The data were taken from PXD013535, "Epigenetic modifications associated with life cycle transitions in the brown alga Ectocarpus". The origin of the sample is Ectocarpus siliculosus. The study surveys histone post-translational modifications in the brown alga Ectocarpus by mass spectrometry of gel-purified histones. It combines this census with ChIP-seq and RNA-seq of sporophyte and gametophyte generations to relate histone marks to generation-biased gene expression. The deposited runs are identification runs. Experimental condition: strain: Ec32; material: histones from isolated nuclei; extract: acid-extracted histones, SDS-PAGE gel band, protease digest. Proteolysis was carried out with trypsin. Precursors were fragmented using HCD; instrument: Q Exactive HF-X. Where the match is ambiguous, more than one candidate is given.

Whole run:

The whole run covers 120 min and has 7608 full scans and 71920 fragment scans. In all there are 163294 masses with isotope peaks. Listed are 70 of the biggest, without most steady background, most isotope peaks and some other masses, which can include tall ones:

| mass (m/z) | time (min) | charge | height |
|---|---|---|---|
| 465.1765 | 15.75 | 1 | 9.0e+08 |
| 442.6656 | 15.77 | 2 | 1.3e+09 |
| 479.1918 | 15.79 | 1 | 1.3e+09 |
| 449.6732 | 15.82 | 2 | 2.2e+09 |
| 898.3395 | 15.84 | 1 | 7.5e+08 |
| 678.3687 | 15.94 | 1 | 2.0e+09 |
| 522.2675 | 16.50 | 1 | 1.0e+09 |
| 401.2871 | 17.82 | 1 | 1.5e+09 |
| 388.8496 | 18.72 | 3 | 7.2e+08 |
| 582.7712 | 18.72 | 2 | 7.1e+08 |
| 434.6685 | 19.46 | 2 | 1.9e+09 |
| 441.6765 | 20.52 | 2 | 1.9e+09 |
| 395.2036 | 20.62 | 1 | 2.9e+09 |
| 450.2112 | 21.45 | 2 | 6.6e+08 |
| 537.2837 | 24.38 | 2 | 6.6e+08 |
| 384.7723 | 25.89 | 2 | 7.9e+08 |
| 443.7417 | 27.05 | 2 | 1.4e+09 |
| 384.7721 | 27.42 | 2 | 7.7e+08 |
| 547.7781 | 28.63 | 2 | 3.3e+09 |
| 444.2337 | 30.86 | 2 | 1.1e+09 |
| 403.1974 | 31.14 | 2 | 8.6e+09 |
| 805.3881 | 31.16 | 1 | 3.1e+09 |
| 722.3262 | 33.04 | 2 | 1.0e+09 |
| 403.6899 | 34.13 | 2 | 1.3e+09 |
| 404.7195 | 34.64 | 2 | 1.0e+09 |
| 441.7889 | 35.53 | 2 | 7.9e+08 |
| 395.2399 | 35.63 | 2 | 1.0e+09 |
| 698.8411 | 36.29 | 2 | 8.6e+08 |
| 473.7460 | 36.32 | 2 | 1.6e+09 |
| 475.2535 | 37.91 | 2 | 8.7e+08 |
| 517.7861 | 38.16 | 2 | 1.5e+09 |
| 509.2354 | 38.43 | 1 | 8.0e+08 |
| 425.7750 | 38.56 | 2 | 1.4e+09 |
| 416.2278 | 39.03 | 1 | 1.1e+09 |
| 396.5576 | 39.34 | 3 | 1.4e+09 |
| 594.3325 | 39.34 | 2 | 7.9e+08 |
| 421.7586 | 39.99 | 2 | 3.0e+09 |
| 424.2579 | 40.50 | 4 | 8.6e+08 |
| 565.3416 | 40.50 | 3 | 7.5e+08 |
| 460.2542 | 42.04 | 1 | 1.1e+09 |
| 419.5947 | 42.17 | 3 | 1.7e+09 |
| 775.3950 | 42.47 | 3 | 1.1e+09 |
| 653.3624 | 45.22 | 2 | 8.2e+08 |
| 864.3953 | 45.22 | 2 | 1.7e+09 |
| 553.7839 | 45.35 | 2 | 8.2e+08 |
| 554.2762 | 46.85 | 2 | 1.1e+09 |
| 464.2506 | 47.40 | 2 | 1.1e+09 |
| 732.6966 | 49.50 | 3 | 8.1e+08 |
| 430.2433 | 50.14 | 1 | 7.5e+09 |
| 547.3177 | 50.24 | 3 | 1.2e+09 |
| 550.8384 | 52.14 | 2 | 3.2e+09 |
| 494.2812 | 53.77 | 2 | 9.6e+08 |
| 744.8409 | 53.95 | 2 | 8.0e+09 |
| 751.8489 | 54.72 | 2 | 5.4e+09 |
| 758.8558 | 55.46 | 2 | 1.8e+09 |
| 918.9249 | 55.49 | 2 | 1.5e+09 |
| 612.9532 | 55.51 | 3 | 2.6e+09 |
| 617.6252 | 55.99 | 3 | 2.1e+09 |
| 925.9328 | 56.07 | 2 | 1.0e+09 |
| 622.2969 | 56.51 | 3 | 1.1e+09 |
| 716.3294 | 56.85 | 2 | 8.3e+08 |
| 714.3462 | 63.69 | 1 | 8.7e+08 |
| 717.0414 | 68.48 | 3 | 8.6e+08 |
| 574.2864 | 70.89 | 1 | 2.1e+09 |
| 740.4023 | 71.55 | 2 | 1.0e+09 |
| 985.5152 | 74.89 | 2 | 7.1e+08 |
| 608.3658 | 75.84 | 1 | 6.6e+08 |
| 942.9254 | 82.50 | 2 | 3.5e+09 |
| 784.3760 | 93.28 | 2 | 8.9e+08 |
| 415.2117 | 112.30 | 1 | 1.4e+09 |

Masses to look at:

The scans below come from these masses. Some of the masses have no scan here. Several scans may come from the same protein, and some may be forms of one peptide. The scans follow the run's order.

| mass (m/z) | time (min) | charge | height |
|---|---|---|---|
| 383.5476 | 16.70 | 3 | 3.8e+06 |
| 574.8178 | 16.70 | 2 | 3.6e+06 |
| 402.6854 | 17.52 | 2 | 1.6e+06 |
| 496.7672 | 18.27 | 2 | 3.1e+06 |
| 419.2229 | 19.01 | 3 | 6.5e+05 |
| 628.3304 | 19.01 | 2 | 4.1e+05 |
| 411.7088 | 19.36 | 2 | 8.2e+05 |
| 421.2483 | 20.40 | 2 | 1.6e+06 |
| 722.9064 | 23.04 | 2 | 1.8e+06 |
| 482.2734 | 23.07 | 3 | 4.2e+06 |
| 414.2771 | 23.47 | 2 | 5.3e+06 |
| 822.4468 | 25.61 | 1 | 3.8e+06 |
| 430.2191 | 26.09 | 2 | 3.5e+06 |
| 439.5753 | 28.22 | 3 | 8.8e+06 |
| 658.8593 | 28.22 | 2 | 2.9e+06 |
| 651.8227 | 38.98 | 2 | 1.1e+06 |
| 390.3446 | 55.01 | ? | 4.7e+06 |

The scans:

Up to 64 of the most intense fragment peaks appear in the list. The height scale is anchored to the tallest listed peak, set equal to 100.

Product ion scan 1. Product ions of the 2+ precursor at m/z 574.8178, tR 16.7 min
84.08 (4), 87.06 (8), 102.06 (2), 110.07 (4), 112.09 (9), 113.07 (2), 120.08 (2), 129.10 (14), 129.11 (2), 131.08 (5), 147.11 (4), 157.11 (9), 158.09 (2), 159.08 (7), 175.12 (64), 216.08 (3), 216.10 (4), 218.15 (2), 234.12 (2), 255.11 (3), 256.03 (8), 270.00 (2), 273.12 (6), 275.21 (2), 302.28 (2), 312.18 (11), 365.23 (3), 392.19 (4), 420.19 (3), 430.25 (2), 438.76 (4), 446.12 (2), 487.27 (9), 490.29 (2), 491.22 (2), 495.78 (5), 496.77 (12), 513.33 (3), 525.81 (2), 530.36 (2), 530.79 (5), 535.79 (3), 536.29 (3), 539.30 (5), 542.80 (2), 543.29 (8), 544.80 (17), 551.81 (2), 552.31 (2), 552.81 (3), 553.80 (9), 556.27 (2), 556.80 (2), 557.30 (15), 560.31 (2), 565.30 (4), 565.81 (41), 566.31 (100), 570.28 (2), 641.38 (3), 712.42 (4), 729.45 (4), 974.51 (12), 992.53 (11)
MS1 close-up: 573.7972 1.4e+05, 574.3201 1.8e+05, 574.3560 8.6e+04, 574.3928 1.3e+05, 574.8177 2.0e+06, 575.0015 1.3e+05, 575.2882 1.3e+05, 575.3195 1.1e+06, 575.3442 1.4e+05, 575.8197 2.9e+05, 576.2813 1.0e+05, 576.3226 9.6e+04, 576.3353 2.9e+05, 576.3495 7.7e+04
Peak assignments:
- 175.12: y1 +R
- 530.36: y4 +GKR[Methyl]
- 729.45: y6 +AQ
- 365.23: y6(2+)
- 438.76: y7(2+) +F
- 495.78: y8(2+) +N
- 539.30: y9(2+) +S
- 159.08: b2 +AS
- 273.12: b3 +N
- 420.19: b4 +F
- 491.22: b5 +A
- 974.51: b9
- 157.11: y1-H2O
- 158.09: y1-NH3
- 513.33: y4-NH3
- 641.38: y5-NH3
- 712.42: y6-NH3
- 430.25: y7-NH3(2+)
- 487.27: y8-NH3(2+)
- 530.79: y9-NH3(2+)
- 255.11: b3-H2O
- 131.08: a2
- 392.19: a4
- 565.81: precursor-H2O(2+)
- 566.31: precursor-NH3(2+)
- 84.08: Imm-K-NH3
- 87.06: Imm-N
- 112.09: Imm-R-NH3
- 120.08: Imm-F
- 129.11: Imm-R
Best hit: ASNFAQGKR[Methyl]R
Confidence: 0.55
Lower-ranked matches: ASNFAQGK[Methyl]RR (0.45)
Too few site-determining ions to place the modification firmly.

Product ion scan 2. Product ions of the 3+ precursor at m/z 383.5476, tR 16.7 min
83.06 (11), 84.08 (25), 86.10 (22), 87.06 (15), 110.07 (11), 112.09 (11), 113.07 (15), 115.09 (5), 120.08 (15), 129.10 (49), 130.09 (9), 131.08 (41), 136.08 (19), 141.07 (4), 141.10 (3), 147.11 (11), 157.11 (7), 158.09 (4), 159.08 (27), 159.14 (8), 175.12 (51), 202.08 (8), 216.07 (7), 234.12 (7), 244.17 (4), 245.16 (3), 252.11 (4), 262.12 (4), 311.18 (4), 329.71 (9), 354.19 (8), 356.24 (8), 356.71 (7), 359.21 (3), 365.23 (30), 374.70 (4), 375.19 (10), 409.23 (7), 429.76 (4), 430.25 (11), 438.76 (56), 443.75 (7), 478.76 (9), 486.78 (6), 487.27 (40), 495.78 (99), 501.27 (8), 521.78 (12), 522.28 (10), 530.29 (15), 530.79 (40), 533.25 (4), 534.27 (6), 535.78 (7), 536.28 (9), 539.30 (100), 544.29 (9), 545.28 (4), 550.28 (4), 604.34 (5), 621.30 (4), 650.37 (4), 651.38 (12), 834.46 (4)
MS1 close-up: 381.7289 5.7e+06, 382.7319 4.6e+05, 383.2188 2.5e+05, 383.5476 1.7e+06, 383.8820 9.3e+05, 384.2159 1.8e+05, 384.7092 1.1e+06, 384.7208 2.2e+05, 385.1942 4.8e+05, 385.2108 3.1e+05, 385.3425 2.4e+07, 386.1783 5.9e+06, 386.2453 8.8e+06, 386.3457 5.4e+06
Peak assignments:
- 175.12: y1 +R
- 329.71: y5(2+)
- 365.23: y6(2+) +A
- 438.76: y7(2+) +F
- 495.78: y8(2+) +N
- 539.30: y9(2+) +S
- 159.08: b2 +AS
- 157.11: y1-H2O
- 158.09: y1-NH3
- 356.71: y6-NH3(2+)
- 430.25: y7-NH3(2+)
- 487.27: y8-NH3(2+)
- 530.29: y9-H2O(2+)
- 530.79: y9-NH3(2+)
- 141.07: b2-H2O
- 478.76: b9-H2O(2+)
- 131.08: a2
- 202.08: int(SN)
- 234.12: int(NF-CO)
- 262.12: int(NF)
- 356.24: int(GKR[Methyl])
- 84.08: Imm-K-NH3
- 87.06: Imm-N
- 112.09: Imm-R-NH3
- 120.08: Imm-F
Best hit: ASNFAQGKR[Methyl]R
Confidence: 0.55
Lower-ranked matches: ASNFAQGK[Methyl]RR (0.40)
Too few site-determining ions to place the modification firmly.

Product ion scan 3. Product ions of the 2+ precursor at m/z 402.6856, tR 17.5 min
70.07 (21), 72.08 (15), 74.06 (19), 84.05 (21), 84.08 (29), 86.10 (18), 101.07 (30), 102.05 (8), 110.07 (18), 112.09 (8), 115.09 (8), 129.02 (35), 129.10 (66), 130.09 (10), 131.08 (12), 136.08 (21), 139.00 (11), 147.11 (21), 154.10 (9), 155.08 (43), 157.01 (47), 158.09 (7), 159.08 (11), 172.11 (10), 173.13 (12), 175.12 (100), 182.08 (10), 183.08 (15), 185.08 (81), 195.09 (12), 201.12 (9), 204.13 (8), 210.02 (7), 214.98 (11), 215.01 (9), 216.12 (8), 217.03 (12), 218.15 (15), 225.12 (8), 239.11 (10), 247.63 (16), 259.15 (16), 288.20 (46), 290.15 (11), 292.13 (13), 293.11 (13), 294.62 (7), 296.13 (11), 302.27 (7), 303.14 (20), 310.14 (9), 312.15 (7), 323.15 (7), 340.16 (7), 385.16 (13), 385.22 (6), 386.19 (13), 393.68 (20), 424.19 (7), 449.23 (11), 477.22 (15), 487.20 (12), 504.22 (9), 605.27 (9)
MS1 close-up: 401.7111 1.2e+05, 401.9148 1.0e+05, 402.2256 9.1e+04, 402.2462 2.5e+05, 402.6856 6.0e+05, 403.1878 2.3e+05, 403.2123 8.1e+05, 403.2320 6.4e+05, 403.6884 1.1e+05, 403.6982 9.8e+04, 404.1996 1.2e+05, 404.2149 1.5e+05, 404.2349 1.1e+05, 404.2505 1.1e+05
Peak assignments:
- 182.08: y1 +Y
- 310.14: y2 +Q
- 504.22: y4 +GH
- 605.27: y5 +T
- 303.14: y5(2+)
- 312.15: b6(2+)
- 292.13: y2-H2O
- 293.11: y2-NH3
- 487.20: y4-NH3
- 294.62: y5-NH3(2+)
- 183.08: b2-NH3
- 340.16: b4-H2O
- 477.22: b5-H2O
- 239.11: b5-H2O(2+)
- 101.07: a1
- 172.11: a2
- 393.68: precursor-H2O(2+)
- 296.13: int(TGH)
- 323.15: int(GHQ)
- 424.19: int(TGHQ)
- 74.06: Imm-T
- 84.05: Imm-Q-NH3
- 110.07: Imm-H
- 136.08: Imm-Y
Best hit: QATGHQY
Confidence: 0.35
Lower-ranked matches: something else (0.65)

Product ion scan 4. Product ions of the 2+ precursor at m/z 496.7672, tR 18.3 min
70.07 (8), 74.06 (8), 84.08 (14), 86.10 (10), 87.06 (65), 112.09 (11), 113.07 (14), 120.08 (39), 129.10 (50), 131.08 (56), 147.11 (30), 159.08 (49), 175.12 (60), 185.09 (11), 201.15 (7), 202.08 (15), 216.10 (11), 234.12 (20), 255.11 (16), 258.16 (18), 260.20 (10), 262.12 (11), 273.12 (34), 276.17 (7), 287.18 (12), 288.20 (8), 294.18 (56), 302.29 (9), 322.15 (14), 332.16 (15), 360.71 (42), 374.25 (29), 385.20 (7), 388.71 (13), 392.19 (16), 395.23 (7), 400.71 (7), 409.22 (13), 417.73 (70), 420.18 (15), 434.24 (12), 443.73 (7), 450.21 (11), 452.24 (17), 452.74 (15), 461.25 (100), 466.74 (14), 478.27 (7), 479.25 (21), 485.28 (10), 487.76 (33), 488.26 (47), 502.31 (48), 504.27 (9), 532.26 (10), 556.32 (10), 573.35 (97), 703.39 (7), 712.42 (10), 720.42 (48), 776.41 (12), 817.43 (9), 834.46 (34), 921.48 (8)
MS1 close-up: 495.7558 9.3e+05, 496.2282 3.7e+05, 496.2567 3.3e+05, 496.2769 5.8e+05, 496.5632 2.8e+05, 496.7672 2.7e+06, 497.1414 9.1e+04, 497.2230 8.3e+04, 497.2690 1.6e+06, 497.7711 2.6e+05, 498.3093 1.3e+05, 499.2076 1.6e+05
Peak assignments:
- 175.12: y1 +R
- 374.25: y3 +GK[Methyl]
- 502.31: y4 +Q
- 573.35: y5 +A
- 287.18: y5(2+)
- 720.42: y6 +F
- 360.71: y6(2+)
- 834.46: y7 +N
- 417.73: y7(2+)
- 921.48: y8 +S
- 461.25: y8(2+)
- 159.08: b2 +AS
- 273.12: b3 +N
- 420.18: b4 +F
- 485.28: y4-NH3
- 556.32: y5-NH3
- 703.39: y6-NH3
- 817.43: y7-NH3
- 409.22: y7-NH3(2+)
- 452.24: y8-H2O(2+)
- 452.74: y8-NH3(2+)
- 255.11: b3-H2O
- 400.71: b8-H2O(2+)
- 131.08: a2
- 392.19: a4
- 487.76: precursor-H2O(2+)
- 488.26: precursor-NH3(2+)
- 202.08: int(SN)
- 234.12: int(NF-CO)
- 262.12: int(NF)
- 87.06: Imm-N
- 112.09: Imm-R-NH3
- 120.08: Imm-F
Best hit: ASNFAQGK[Methyl]R
Confidence: 0.99

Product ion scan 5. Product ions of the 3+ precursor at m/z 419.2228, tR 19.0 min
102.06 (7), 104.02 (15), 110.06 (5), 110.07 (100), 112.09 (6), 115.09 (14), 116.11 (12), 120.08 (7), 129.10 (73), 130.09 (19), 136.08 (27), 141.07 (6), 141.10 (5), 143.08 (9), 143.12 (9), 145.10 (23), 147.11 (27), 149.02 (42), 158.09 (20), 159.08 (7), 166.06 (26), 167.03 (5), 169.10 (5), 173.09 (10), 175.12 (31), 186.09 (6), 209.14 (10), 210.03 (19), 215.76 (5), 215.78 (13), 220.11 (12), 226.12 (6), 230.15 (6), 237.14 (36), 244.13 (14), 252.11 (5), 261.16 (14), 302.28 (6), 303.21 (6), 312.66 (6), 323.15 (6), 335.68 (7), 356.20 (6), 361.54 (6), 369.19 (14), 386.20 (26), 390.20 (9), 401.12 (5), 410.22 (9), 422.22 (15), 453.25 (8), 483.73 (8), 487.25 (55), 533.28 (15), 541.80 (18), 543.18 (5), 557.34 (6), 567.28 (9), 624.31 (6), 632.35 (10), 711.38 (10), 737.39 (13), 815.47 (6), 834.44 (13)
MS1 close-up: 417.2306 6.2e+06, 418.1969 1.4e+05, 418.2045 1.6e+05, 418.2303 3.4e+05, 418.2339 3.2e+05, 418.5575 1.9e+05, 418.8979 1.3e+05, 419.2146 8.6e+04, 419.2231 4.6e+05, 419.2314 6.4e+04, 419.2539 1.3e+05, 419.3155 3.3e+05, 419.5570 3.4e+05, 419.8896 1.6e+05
Peak assignments:
- 147.11: y1 +K
- 261.16: y3 +GG
- 390.20: y4 +E
- 487.25: y5 +P
- 244.13: y5(2+)
- 624.31: y6 +H
- 312.66: y6(2+)
- 834.44: y8 +PL
- 453.25: y9(2+) +A
- 386.20: y11(3+) +HN
- 237.14: b2 +VH
- 422.22: b4 +NA
- 632.35: b6 +PL
- 129.10: y1-H2O
- 130.09: y1-NH3
- 209.14: a2
- 323.15: int(HNA)
- 102.06: Imm-E
- 110.07: Imm-H
Best hit: VHNAPLHPEGGK
Confidence: 0.99

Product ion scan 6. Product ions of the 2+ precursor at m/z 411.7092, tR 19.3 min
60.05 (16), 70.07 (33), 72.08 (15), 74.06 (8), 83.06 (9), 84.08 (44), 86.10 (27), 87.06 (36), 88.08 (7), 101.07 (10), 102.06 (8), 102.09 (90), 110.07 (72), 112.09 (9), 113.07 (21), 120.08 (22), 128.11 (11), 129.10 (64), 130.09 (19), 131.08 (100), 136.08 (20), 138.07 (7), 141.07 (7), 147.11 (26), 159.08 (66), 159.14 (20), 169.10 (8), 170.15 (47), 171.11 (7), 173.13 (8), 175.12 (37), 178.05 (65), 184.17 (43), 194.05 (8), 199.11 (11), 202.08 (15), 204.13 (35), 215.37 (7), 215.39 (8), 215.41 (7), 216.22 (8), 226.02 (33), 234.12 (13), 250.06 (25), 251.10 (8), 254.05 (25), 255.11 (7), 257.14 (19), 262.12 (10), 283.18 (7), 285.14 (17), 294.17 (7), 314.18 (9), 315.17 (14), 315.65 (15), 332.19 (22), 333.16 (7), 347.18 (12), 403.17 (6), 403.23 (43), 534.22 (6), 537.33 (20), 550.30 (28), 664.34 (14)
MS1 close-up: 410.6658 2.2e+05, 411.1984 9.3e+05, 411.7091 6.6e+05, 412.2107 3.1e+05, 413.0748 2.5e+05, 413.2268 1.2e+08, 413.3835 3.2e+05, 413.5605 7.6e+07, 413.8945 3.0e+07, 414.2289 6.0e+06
Compared with scan 4, this peptide measures about 170.12 Da lighter. The peaks in common include that scan's b2. Shifted by that mass: that scan's y3 to 204.13 (y2 here), y4 to 332.19 (y3 here), y5 to 403.23 (y4 here), y6 to 550.30 (y5 here), y7 to 664.34 (y6 here).
Peak assignments:
- 147.11: y1 +K
- 204.13: y2 +G
- 332.19: y3 +Q
- 403.23: y4 +A
- 550.30: y5 +F
- 664.34: y6 +N
- 159.08: b2 +AS
- 129.10: y1-H2O
- 130.09: y1-NH3
- 314.18: y3-H2O
- 315.17: y3-NH3
- 141.07: b2-H2O
- 255.11: b3-H2O
- 131.08: a2
- 333.16: int(NFA)
- 60.05: Imm-S
- 84.08: Imm-K-NH3
- 87.06: Imm-N
- 101.07: Imm-Q
- 120.08: Imm-F
Best hit: ASNFAQGK
Confidence: 0.99

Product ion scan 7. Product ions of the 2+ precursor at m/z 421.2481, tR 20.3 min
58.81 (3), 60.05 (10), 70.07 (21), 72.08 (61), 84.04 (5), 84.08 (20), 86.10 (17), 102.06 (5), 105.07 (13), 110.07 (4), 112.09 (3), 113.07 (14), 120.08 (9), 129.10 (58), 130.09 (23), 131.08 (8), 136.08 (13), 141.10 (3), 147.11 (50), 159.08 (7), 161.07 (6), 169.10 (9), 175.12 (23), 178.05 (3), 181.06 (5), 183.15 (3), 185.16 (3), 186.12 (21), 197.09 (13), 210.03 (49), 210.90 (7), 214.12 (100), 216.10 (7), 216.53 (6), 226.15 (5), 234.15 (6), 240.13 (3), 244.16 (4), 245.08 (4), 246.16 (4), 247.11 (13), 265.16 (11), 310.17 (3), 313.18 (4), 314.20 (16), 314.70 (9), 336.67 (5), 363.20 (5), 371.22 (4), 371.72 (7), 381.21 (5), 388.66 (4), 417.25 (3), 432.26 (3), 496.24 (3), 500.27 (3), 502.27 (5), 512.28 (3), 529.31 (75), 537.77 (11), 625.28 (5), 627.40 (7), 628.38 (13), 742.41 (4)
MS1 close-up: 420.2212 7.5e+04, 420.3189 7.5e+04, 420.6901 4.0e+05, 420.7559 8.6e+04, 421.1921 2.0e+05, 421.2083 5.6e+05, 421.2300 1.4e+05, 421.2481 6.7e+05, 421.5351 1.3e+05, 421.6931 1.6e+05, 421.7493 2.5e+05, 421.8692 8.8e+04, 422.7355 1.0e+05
Peak assignments:
- 175.12: y1 +R
- 432.26: y3 +KE
- 529.31: y4 +P
- 265.16: y4(2+)
- 628.38: y5 +V
- 314.70: y5(2+)
- 742.41: y6 +N
- 371.72: y6(2+)
- 214.12: b2 +VN
- 313.18: b3 +V
- 512.28: y4-NH3
- 363.20: y6-NH3(2+)
- 197.09: b2-NH3
- 186.12: a2
- 226.15: int(PK)
- 70.07: Imm-P
- 72.08: Imm-V
- 84.04: Imm-E-H2O
- 84.08: Imm-K-NH3
- 102.06: Imm-E
- 112.09: Imm-R-NH3
Best hit: VNVPKER
Confidence: 0.95

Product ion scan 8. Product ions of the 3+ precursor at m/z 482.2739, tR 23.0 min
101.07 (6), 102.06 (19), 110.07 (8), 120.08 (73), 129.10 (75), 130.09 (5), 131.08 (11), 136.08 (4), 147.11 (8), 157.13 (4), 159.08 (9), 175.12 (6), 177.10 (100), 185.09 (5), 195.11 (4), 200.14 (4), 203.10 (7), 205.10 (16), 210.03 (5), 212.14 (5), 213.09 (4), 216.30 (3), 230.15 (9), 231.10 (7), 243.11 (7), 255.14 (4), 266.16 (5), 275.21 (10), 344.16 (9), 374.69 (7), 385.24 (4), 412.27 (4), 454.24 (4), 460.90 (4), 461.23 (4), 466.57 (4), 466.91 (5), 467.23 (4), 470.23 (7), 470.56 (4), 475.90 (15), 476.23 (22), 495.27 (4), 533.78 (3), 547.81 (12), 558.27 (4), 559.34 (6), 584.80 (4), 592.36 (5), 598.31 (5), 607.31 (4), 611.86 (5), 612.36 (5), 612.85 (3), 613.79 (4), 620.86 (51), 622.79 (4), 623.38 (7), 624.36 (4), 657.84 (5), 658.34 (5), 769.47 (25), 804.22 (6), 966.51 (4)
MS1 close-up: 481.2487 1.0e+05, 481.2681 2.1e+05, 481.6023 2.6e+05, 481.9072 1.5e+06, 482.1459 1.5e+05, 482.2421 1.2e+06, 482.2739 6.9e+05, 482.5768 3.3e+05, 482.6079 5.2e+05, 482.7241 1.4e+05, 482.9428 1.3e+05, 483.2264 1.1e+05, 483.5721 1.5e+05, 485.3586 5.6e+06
Peak assignments:
- 147.11: y1 +K
- 275.21: y2 +K
- 412.27: y3 +H
- 769.47: y6 +PIF
- 385.24: y6(2+)
- 592.36: y10(2+)
- 620.86: y11(2+) +G
- 205.10: b2 +GF
- 129.10: y1-H2O
- 130.09: y1-NH3
- 611.86: y11-H2O(2+)
- 177.10: a2
- 212.14: int(TK-H2O)
- 230.15: int(TK)
- 243.11: int(GGQ)
- 266.16: int(HK)
- 344.16: int(GGQT)
- 495.27: int(PIFH)
- 101.07: Imm-Q
- 110.07: Imm-H
- 120.08: Imm-F
- 612.36: y11-H2O(2+) M+1
Best hit: GFGGQTKPIFHKK
Confidence: 0.99

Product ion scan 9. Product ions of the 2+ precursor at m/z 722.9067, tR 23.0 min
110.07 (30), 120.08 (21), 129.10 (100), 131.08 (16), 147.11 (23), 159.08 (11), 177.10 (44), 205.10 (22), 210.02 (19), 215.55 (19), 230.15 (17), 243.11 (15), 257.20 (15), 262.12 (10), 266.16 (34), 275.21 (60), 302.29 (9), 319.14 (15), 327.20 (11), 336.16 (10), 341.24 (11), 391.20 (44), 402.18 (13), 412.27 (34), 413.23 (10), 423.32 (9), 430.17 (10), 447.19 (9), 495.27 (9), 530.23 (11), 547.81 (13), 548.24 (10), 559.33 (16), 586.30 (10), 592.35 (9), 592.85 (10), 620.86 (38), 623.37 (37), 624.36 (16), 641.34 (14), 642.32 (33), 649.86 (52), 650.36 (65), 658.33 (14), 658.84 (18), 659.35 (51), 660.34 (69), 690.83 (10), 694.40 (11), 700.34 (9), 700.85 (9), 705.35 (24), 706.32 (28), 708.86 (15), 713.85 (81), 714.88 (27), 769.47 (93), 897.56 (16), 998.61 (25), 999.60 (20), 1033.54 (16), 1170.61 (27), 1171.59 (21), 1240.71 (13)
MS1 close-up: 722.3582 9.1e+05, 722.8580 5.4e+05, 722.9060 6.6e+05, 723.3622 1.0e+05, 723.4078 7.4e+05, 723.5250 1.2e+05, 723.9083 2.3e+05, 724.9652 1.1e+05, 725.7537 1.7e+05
Same neutral mass as scan 8, in a different charge state and at about the same time. Shared peaks include that scan's b2, y1, y2, y3, y6, y10(2+) and y11(2+).
Peak assignments:
- 147.11: y1 +K
- 275.21: y2 +K
- 412.27: y3 +H
- 559.33: y4 +F
- 769.47: y6 +PI
- 897.56: y7 +K
- 998.61: y8 +T
- 592.35: y10(2+) +GQ
- 1240.71: y11 +G
- 620.86: y11(2+)
- 694.40: y12(2+) +F
- 205.10: b2 +GF
- 262.12: b3 +G
- 319.14: b4 +G
- 447.19: b5 +Q
- 548.24: b6 +T
- 1033.54: b10
- 1170.61: b11 +H
- 649.86: b12(2+) +K
- 129.10: y1-H2O
- 257.20: y2-H2O
- 430.17: b5-NH3
- 530.23: b6-H2O
- 658.33: b7-H2O
- 641.34: b12-NH3(2+)
- 177.10: a2
- 230.15: int(TK)
- 243.11: int(GGQ)
- 266.16: int(HK)
- 327.20: int(TKP)
- 413.23: int(FHK)
- 495.27: int(PIFH)
- 110.07: Imm-H
- 120.08: Imm-F
- 592.85: y10(2+) M+1
- 650.36: b12(2+) M+1
Best hit: GFGGQTKPIFHKK
Confidence: 0.99

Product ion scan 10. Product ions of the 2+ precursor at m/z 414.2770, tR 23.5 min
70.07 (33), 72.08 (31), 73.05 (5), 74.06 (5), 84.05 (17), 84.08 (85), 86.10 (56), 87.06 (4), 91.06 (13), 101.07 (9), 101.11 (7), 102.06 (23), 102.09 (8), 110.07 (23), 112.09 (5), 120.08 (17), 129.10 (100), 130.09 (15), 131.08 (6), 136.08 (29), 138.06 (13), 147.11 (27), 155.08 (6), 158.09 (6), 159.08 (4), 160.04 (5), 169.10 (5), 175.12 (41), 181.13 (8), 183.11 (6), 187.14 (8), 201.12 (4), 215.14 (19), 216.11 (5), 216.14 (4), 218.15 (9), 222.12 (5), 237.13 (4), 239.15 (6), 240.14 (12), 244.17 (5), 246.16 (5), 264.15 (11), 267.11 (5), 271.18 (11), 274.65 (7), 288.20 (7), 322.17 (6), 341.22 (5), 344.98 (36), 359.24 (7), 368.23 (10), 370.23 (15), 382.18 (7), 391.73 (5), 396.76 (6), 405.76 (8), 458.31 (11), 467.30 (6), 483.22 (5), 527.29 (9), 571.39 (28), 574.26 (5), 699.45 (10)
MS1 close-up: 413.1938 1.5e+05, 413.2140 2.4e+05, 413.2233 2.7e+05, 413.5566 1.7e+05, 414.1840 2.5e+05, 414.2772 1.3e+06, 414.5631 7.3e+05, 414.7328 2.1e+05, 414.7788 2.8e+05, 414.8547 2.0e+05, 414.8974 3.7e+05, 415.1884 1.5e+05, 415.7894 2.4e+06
Peak assignments:
- 175.12: y1 +R
- 246.16: y2 +A
- 359.24: y3 +I
- 458.31: y4 +V
- 571.39: y5 +L
- 699.45: y6 +Q
- 158.09: y1-NH3
- 239.15: b2-H2O
- 240.14: b2-NH3
- 101.11: a1
- 405.76: precursor-NH3(2+)
- 72.08: Imm-V
- 84.05: Imm-Q-NH3
- 84.08: Imm-K-NH3
- 86.10: Imm-L/I
- 101.07: Imm-Q
- 112.09: Imm-R-NH3
Best hit: KQLVIAR
Confidence: 0.99

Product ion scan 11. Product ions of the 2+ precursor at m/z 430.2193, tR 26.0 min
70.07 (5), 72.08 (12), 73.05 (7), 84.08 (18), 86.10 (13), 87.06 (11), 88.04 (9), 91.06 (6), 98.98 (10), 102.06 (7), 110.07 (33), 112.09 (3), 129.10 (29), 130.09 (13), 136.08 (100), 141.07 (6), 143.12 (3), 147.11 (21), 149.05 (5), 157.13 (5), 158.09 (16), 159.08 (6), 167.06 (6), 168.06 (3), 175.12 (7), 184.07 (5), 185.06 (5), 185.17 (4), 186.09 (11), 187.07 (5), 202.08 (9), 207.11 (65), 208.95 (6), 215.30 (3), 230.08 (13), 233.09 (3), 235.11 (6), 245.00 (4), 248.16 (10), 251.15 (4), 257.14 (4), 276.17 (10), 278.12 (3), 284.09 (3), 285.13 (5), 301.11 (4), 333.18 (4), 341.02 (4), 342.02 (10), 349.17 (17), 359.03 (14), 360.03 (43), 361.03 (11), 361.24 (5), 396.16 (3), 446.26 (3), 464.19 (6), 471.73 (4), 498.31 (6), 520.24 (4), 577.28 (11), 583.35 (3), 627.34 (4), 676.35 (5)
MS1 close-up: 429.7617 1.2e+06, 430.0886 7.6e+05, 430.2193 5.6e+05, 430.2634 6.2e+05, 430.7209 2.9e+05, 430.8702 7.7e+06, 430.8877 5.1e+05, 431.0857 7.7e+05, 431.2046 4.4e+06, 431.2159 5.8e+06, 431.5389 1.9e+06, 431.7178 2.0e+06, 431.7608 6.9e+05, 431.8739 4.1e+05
Peak assignments:
- 147.11: y1 +K
- 333.18: y3 +GE
- 446.26: y4 +L
- 285.13: b2 +HF
- 129.10: y1-H2O
- 130.09: y1-NH3
- 257.14: a2
- 84.08: Imm-K-NH3
- 86.10: Imm-L/I
- 102.06: Imm-E
- 110.07: Imm-H
Best hit: HFELGEK
Confidence: 0.90

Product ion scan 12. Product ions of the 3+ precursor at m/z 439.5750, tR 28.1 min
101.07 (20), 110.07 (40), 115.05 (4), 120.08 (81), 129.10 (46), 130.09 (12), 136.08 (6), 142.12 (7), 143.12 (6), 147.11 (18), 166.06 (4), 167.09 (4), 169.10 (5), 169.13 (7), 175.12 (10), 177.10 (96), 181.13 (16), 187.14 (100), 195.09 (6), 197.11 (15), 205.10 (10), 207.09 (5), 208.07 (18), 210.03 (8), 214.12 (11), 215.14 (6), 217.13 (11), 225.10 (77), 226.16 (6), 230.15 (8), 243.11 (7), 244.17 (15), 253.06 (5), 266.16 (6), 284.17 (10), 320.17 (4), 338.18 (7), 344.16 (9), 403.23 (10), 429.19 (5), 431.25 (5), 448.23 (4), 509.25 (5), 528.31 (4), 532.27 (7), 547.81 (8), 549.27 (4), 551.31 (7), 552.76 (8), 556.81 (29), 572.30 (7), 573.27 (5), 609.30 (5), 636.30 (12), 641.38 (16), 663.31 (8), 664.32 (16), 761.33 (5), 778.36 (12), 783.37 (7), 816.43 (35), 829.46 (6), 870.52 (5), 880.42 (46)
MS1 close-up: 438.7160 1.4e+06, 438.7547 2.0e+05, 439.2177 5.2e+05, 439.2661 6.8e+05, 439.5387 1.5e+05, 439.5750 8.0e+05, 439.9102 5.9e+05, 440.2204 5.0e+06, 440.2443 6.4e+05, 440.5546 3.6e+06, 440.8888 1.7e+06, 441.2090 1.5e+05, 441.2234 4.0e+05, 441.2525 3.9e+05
Relative to scan 9, the neutral mass is about 128.10 Da lighter. The peaks in common include scan 9's b2 and y1. Moved by the same mass, divided by the ion's charge: scan 9's y3 to 284.17 (y2 here), y4 to 431.25 (y3 here), y6 to 641.38 (y5 here), y8 to 870.52 (y7 here), y10(2+) to 528.31 (y9(2+) here).
Peak assignments:
- 147.11: y1 +K
- 284.17: y2 +H
- 431.25: y3 +F
- 641.38: y5 +PI
- 870.52: y7 +TK
- 528.31: y9(2+) +GQ
- 556.81: y10(2+) +G
- 205.10: b2 +GF
- 129.10: y1-H2O
- 130.09: y1-NH3
- 266.16: y2-H2O
- 547.81: y10-H2O(2+)
- 429.19: b5-H2O
- 177.10: a2
- 243.11: int(GGQ)
- 344.16: int(GGQT)
- 101.07: Imm-Q
- 110.07: Imm-H
- 120.08: Imm-F
Best hit: GFGGQTKPIFHK
Confidence: 0.99
Probably mixed in: TISHPFSTGM[Oxidation]PK, 3+, precursor 440.22. Ions: b2 215.14, y2 244.17, y4 448.23, y5 549.27, y6 636.30, y7 783.37, y8 880.42

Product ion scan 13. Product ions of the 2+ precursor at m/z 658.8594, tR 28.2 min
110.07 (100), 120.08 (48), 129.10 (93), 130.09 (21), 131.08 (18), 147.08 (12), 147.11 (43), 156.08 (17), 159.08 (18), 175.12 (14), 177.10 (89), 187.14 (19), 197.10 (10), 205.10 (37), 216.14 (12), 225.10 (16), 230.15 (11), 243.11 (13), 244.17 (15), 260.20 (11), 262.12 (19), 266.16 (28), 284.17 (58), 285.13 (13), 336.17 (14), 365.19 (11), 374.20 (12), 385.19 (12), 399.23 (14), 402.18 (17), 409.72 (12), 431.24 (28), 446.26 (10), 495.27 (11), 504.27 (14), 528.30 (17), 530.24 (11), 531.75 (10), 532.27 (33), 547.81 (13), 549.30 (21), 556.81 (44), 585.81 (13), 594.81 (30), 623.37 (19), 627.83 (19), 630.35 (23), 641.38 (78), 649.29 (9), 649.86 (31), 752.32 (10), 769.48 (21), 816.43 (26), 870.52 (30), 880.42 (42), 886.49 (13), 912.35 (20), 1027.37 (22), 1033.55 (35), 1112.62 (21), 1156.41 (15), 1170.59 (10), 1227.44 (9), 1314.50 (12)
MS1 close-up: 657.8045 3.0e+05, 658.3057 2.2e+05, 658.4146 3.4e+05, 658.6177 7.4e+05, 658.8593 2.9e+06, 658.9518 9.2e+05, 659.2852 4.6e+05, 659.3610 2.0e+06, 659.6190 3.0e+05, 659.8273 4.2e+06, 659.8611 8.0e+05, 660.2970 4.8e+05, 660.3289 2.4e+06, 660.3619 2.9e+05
Same neutral mass as scan 12, in a different charge state and at about the same time. Recurring here: that scan's b2, y1, y2, y3, y5, y7, y9(2+) and y10(2+).
Peak assignments:
- 147.11: y1 +K
- 284.17: y2 +H
- 431.24: y3 +F
- 641.38: y5 +PI
- 769.48: y6 +K
- 870.52: y7 +T
- 528.30: y9(2+) +GQ
- 1112.62: y10 +G
- 556.81: y10(2+)
- 630.35: y11(2+) +F
- 205.10: b2 +GF
- 262.12: b3 +G
- 886.49: b9
- 1033.55: b10 +F
- 585.81: b11(2+) +H
- 129.10: y1-H2O
- 130.09: y1-NH3
- 266.16: y2-H2O
- 547.81: y10-H2O(2+)
- 530.24: b6-H2O
- 177.10: a2
- 230.15: int(TK)
- 243.11: int(GGQ)
- 285.13: int(FH)
- 495.27: int(PIFH)
- 110.07: Imm-H
- 120.08: Imm-F
Best hit: GFGGQTKPIFHK
Confidence: 0.99

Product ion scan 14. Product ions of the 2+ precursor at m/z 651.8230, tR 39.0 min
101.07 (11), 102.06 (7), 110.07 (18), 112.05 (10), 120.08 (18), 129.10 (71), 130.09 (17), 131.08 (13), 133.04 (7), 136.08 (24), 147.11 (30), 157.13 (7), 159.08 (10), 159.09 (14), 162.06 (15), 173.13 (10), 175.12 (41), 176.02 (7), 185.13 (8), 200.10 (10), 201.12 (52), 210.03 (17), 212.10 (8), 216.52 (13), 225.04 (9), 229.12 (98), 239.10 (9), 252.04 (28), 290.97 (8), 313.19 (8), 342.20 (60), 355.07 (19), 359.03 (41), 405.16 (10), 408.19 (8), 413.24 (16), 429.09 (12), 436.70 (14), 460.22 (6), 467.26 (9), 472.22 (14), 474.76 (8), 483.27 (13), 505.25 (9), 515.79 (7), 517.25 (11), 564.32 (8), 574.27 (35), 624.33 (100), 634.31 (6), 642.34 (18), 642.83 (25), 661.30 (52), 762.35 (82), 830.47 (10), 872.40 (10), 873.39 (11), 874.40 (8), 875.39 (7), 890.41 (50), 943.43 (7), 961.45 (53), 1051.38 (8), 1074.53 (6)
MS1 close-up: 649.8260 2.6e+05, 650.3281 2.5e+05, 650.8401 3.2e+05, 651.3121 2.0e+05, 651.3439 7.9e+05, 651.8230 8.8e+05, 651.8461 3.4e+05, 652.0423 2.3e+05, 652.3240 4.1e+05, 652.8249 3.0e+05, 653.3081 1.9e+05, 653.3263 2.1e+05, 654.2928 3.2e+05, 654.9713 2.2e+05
Peak assignments:
- 175.12: y1 +R
- 460.22: y6
- 517.25: y7 +G
- 574.27: y8 +G
- 661.30: y9 +S
- 762.35: y10 +T
- 890.41: y11 +Q
- 961.45: y12 +A
- 1074.53: y13 +L
- 229.12: b2 +DL
- 342.20: b3 +L
- 413.24: b4 +A
- 872.40: y11-H2O
- 873.39: y11-NH3
- 436.70: y11-H2O(2+)
- 943.43: y12-H2O
- 472.22: y12-H2O(2+)
- 201.12: a2
- 157.13: int(LA-CO)
- 185.13: int(LA)
- 200.10: int(AQ)
- 313.19: int(LAQ)
- 101.07: Imm-Q
Best hit: DLLAQTSGGGGGGGR
Confidence: 0.99

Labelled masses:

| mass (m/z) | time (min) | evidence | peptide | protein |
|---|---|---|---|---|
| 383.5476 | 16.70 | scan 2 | ASNFAQGKR[Methyl]R (site uncertain) | 60S ribosomal protein L44 (D7FWP4) |
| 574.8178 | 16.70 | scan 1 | ASNFAQGKR[Methyl]R (site uncertain) | 60S ribosomal protein L44 (D7FWP4) |
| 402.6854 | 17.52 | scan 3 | QATGHQY (only a guess) | 60S ribosomal protein L44 (D7FWP4), if the peptide is right |
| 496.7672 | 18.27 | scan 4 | ASNFAQGK[Methyl]R | 60S ribosomal protein L44 (D7FWP4) |
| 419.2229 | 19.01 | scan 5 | VHNAPLHPEGGK | HUPF2 (D8LEF3) |
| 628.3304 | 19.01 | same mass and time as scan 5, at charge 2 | VHNAPLHPEGGK | HUPF2 (D8LEF3) |
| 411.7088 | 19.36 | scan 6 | ASNFAQGK | 60S ribosomal protein L44 (D7FWP4) |
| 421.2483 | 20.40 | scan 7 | VNVPKER | 60S ribosomal protein L44 (D7FWP4) |
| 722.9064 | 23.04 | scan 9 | GFGGQTKPIFHKK | 60S ribosomal protein L44 (D7FWP4) |
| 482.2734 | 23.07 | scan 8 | GFGGQTKPIFHKK | 60S ribosomal protein L44 (D7FWP4) |
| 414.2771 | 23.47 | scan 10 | KQLVIAR | 60S ribosomal protein L44 (D7FWP4) |
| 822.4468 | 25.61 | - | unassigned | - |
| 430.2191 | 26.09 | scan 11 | HFELGEK | 60S ribosomal protein L44 (D7FWP4) |
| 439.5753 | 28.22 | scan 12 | GFGGQTKPIFHK | 60S ribosomal protein L44 (D7FWP4) |
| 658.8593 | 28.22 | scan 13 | GFGGQTKPIFHK | 60S ribosomal protein L44 (D7FWP4) |
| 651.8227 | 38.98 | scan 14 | DLLAQTSGGGGGGGR | HUPF2 (D8LEF3) |
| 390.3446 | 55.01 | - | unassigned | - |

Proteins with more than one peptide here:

- Scans 1, 2, 4, 6, 7, 8, 9, 10, 11, 12 and 13: 8 peptides of 60S ribosomal protein L44 (Esi_0309_0038, D7FWP4). These scans cover residues 36-42, 67-76, 83-95, 115-121 and 124-130 of its 138 residues. Scan 3 may belong here too.
- Scans 5 and 14: 2 peptides of HUPF2 (Esi_0013_0208, D8LEF3). These scans cover residues 1622-1633 and 1658-1672 of its 1674 residues.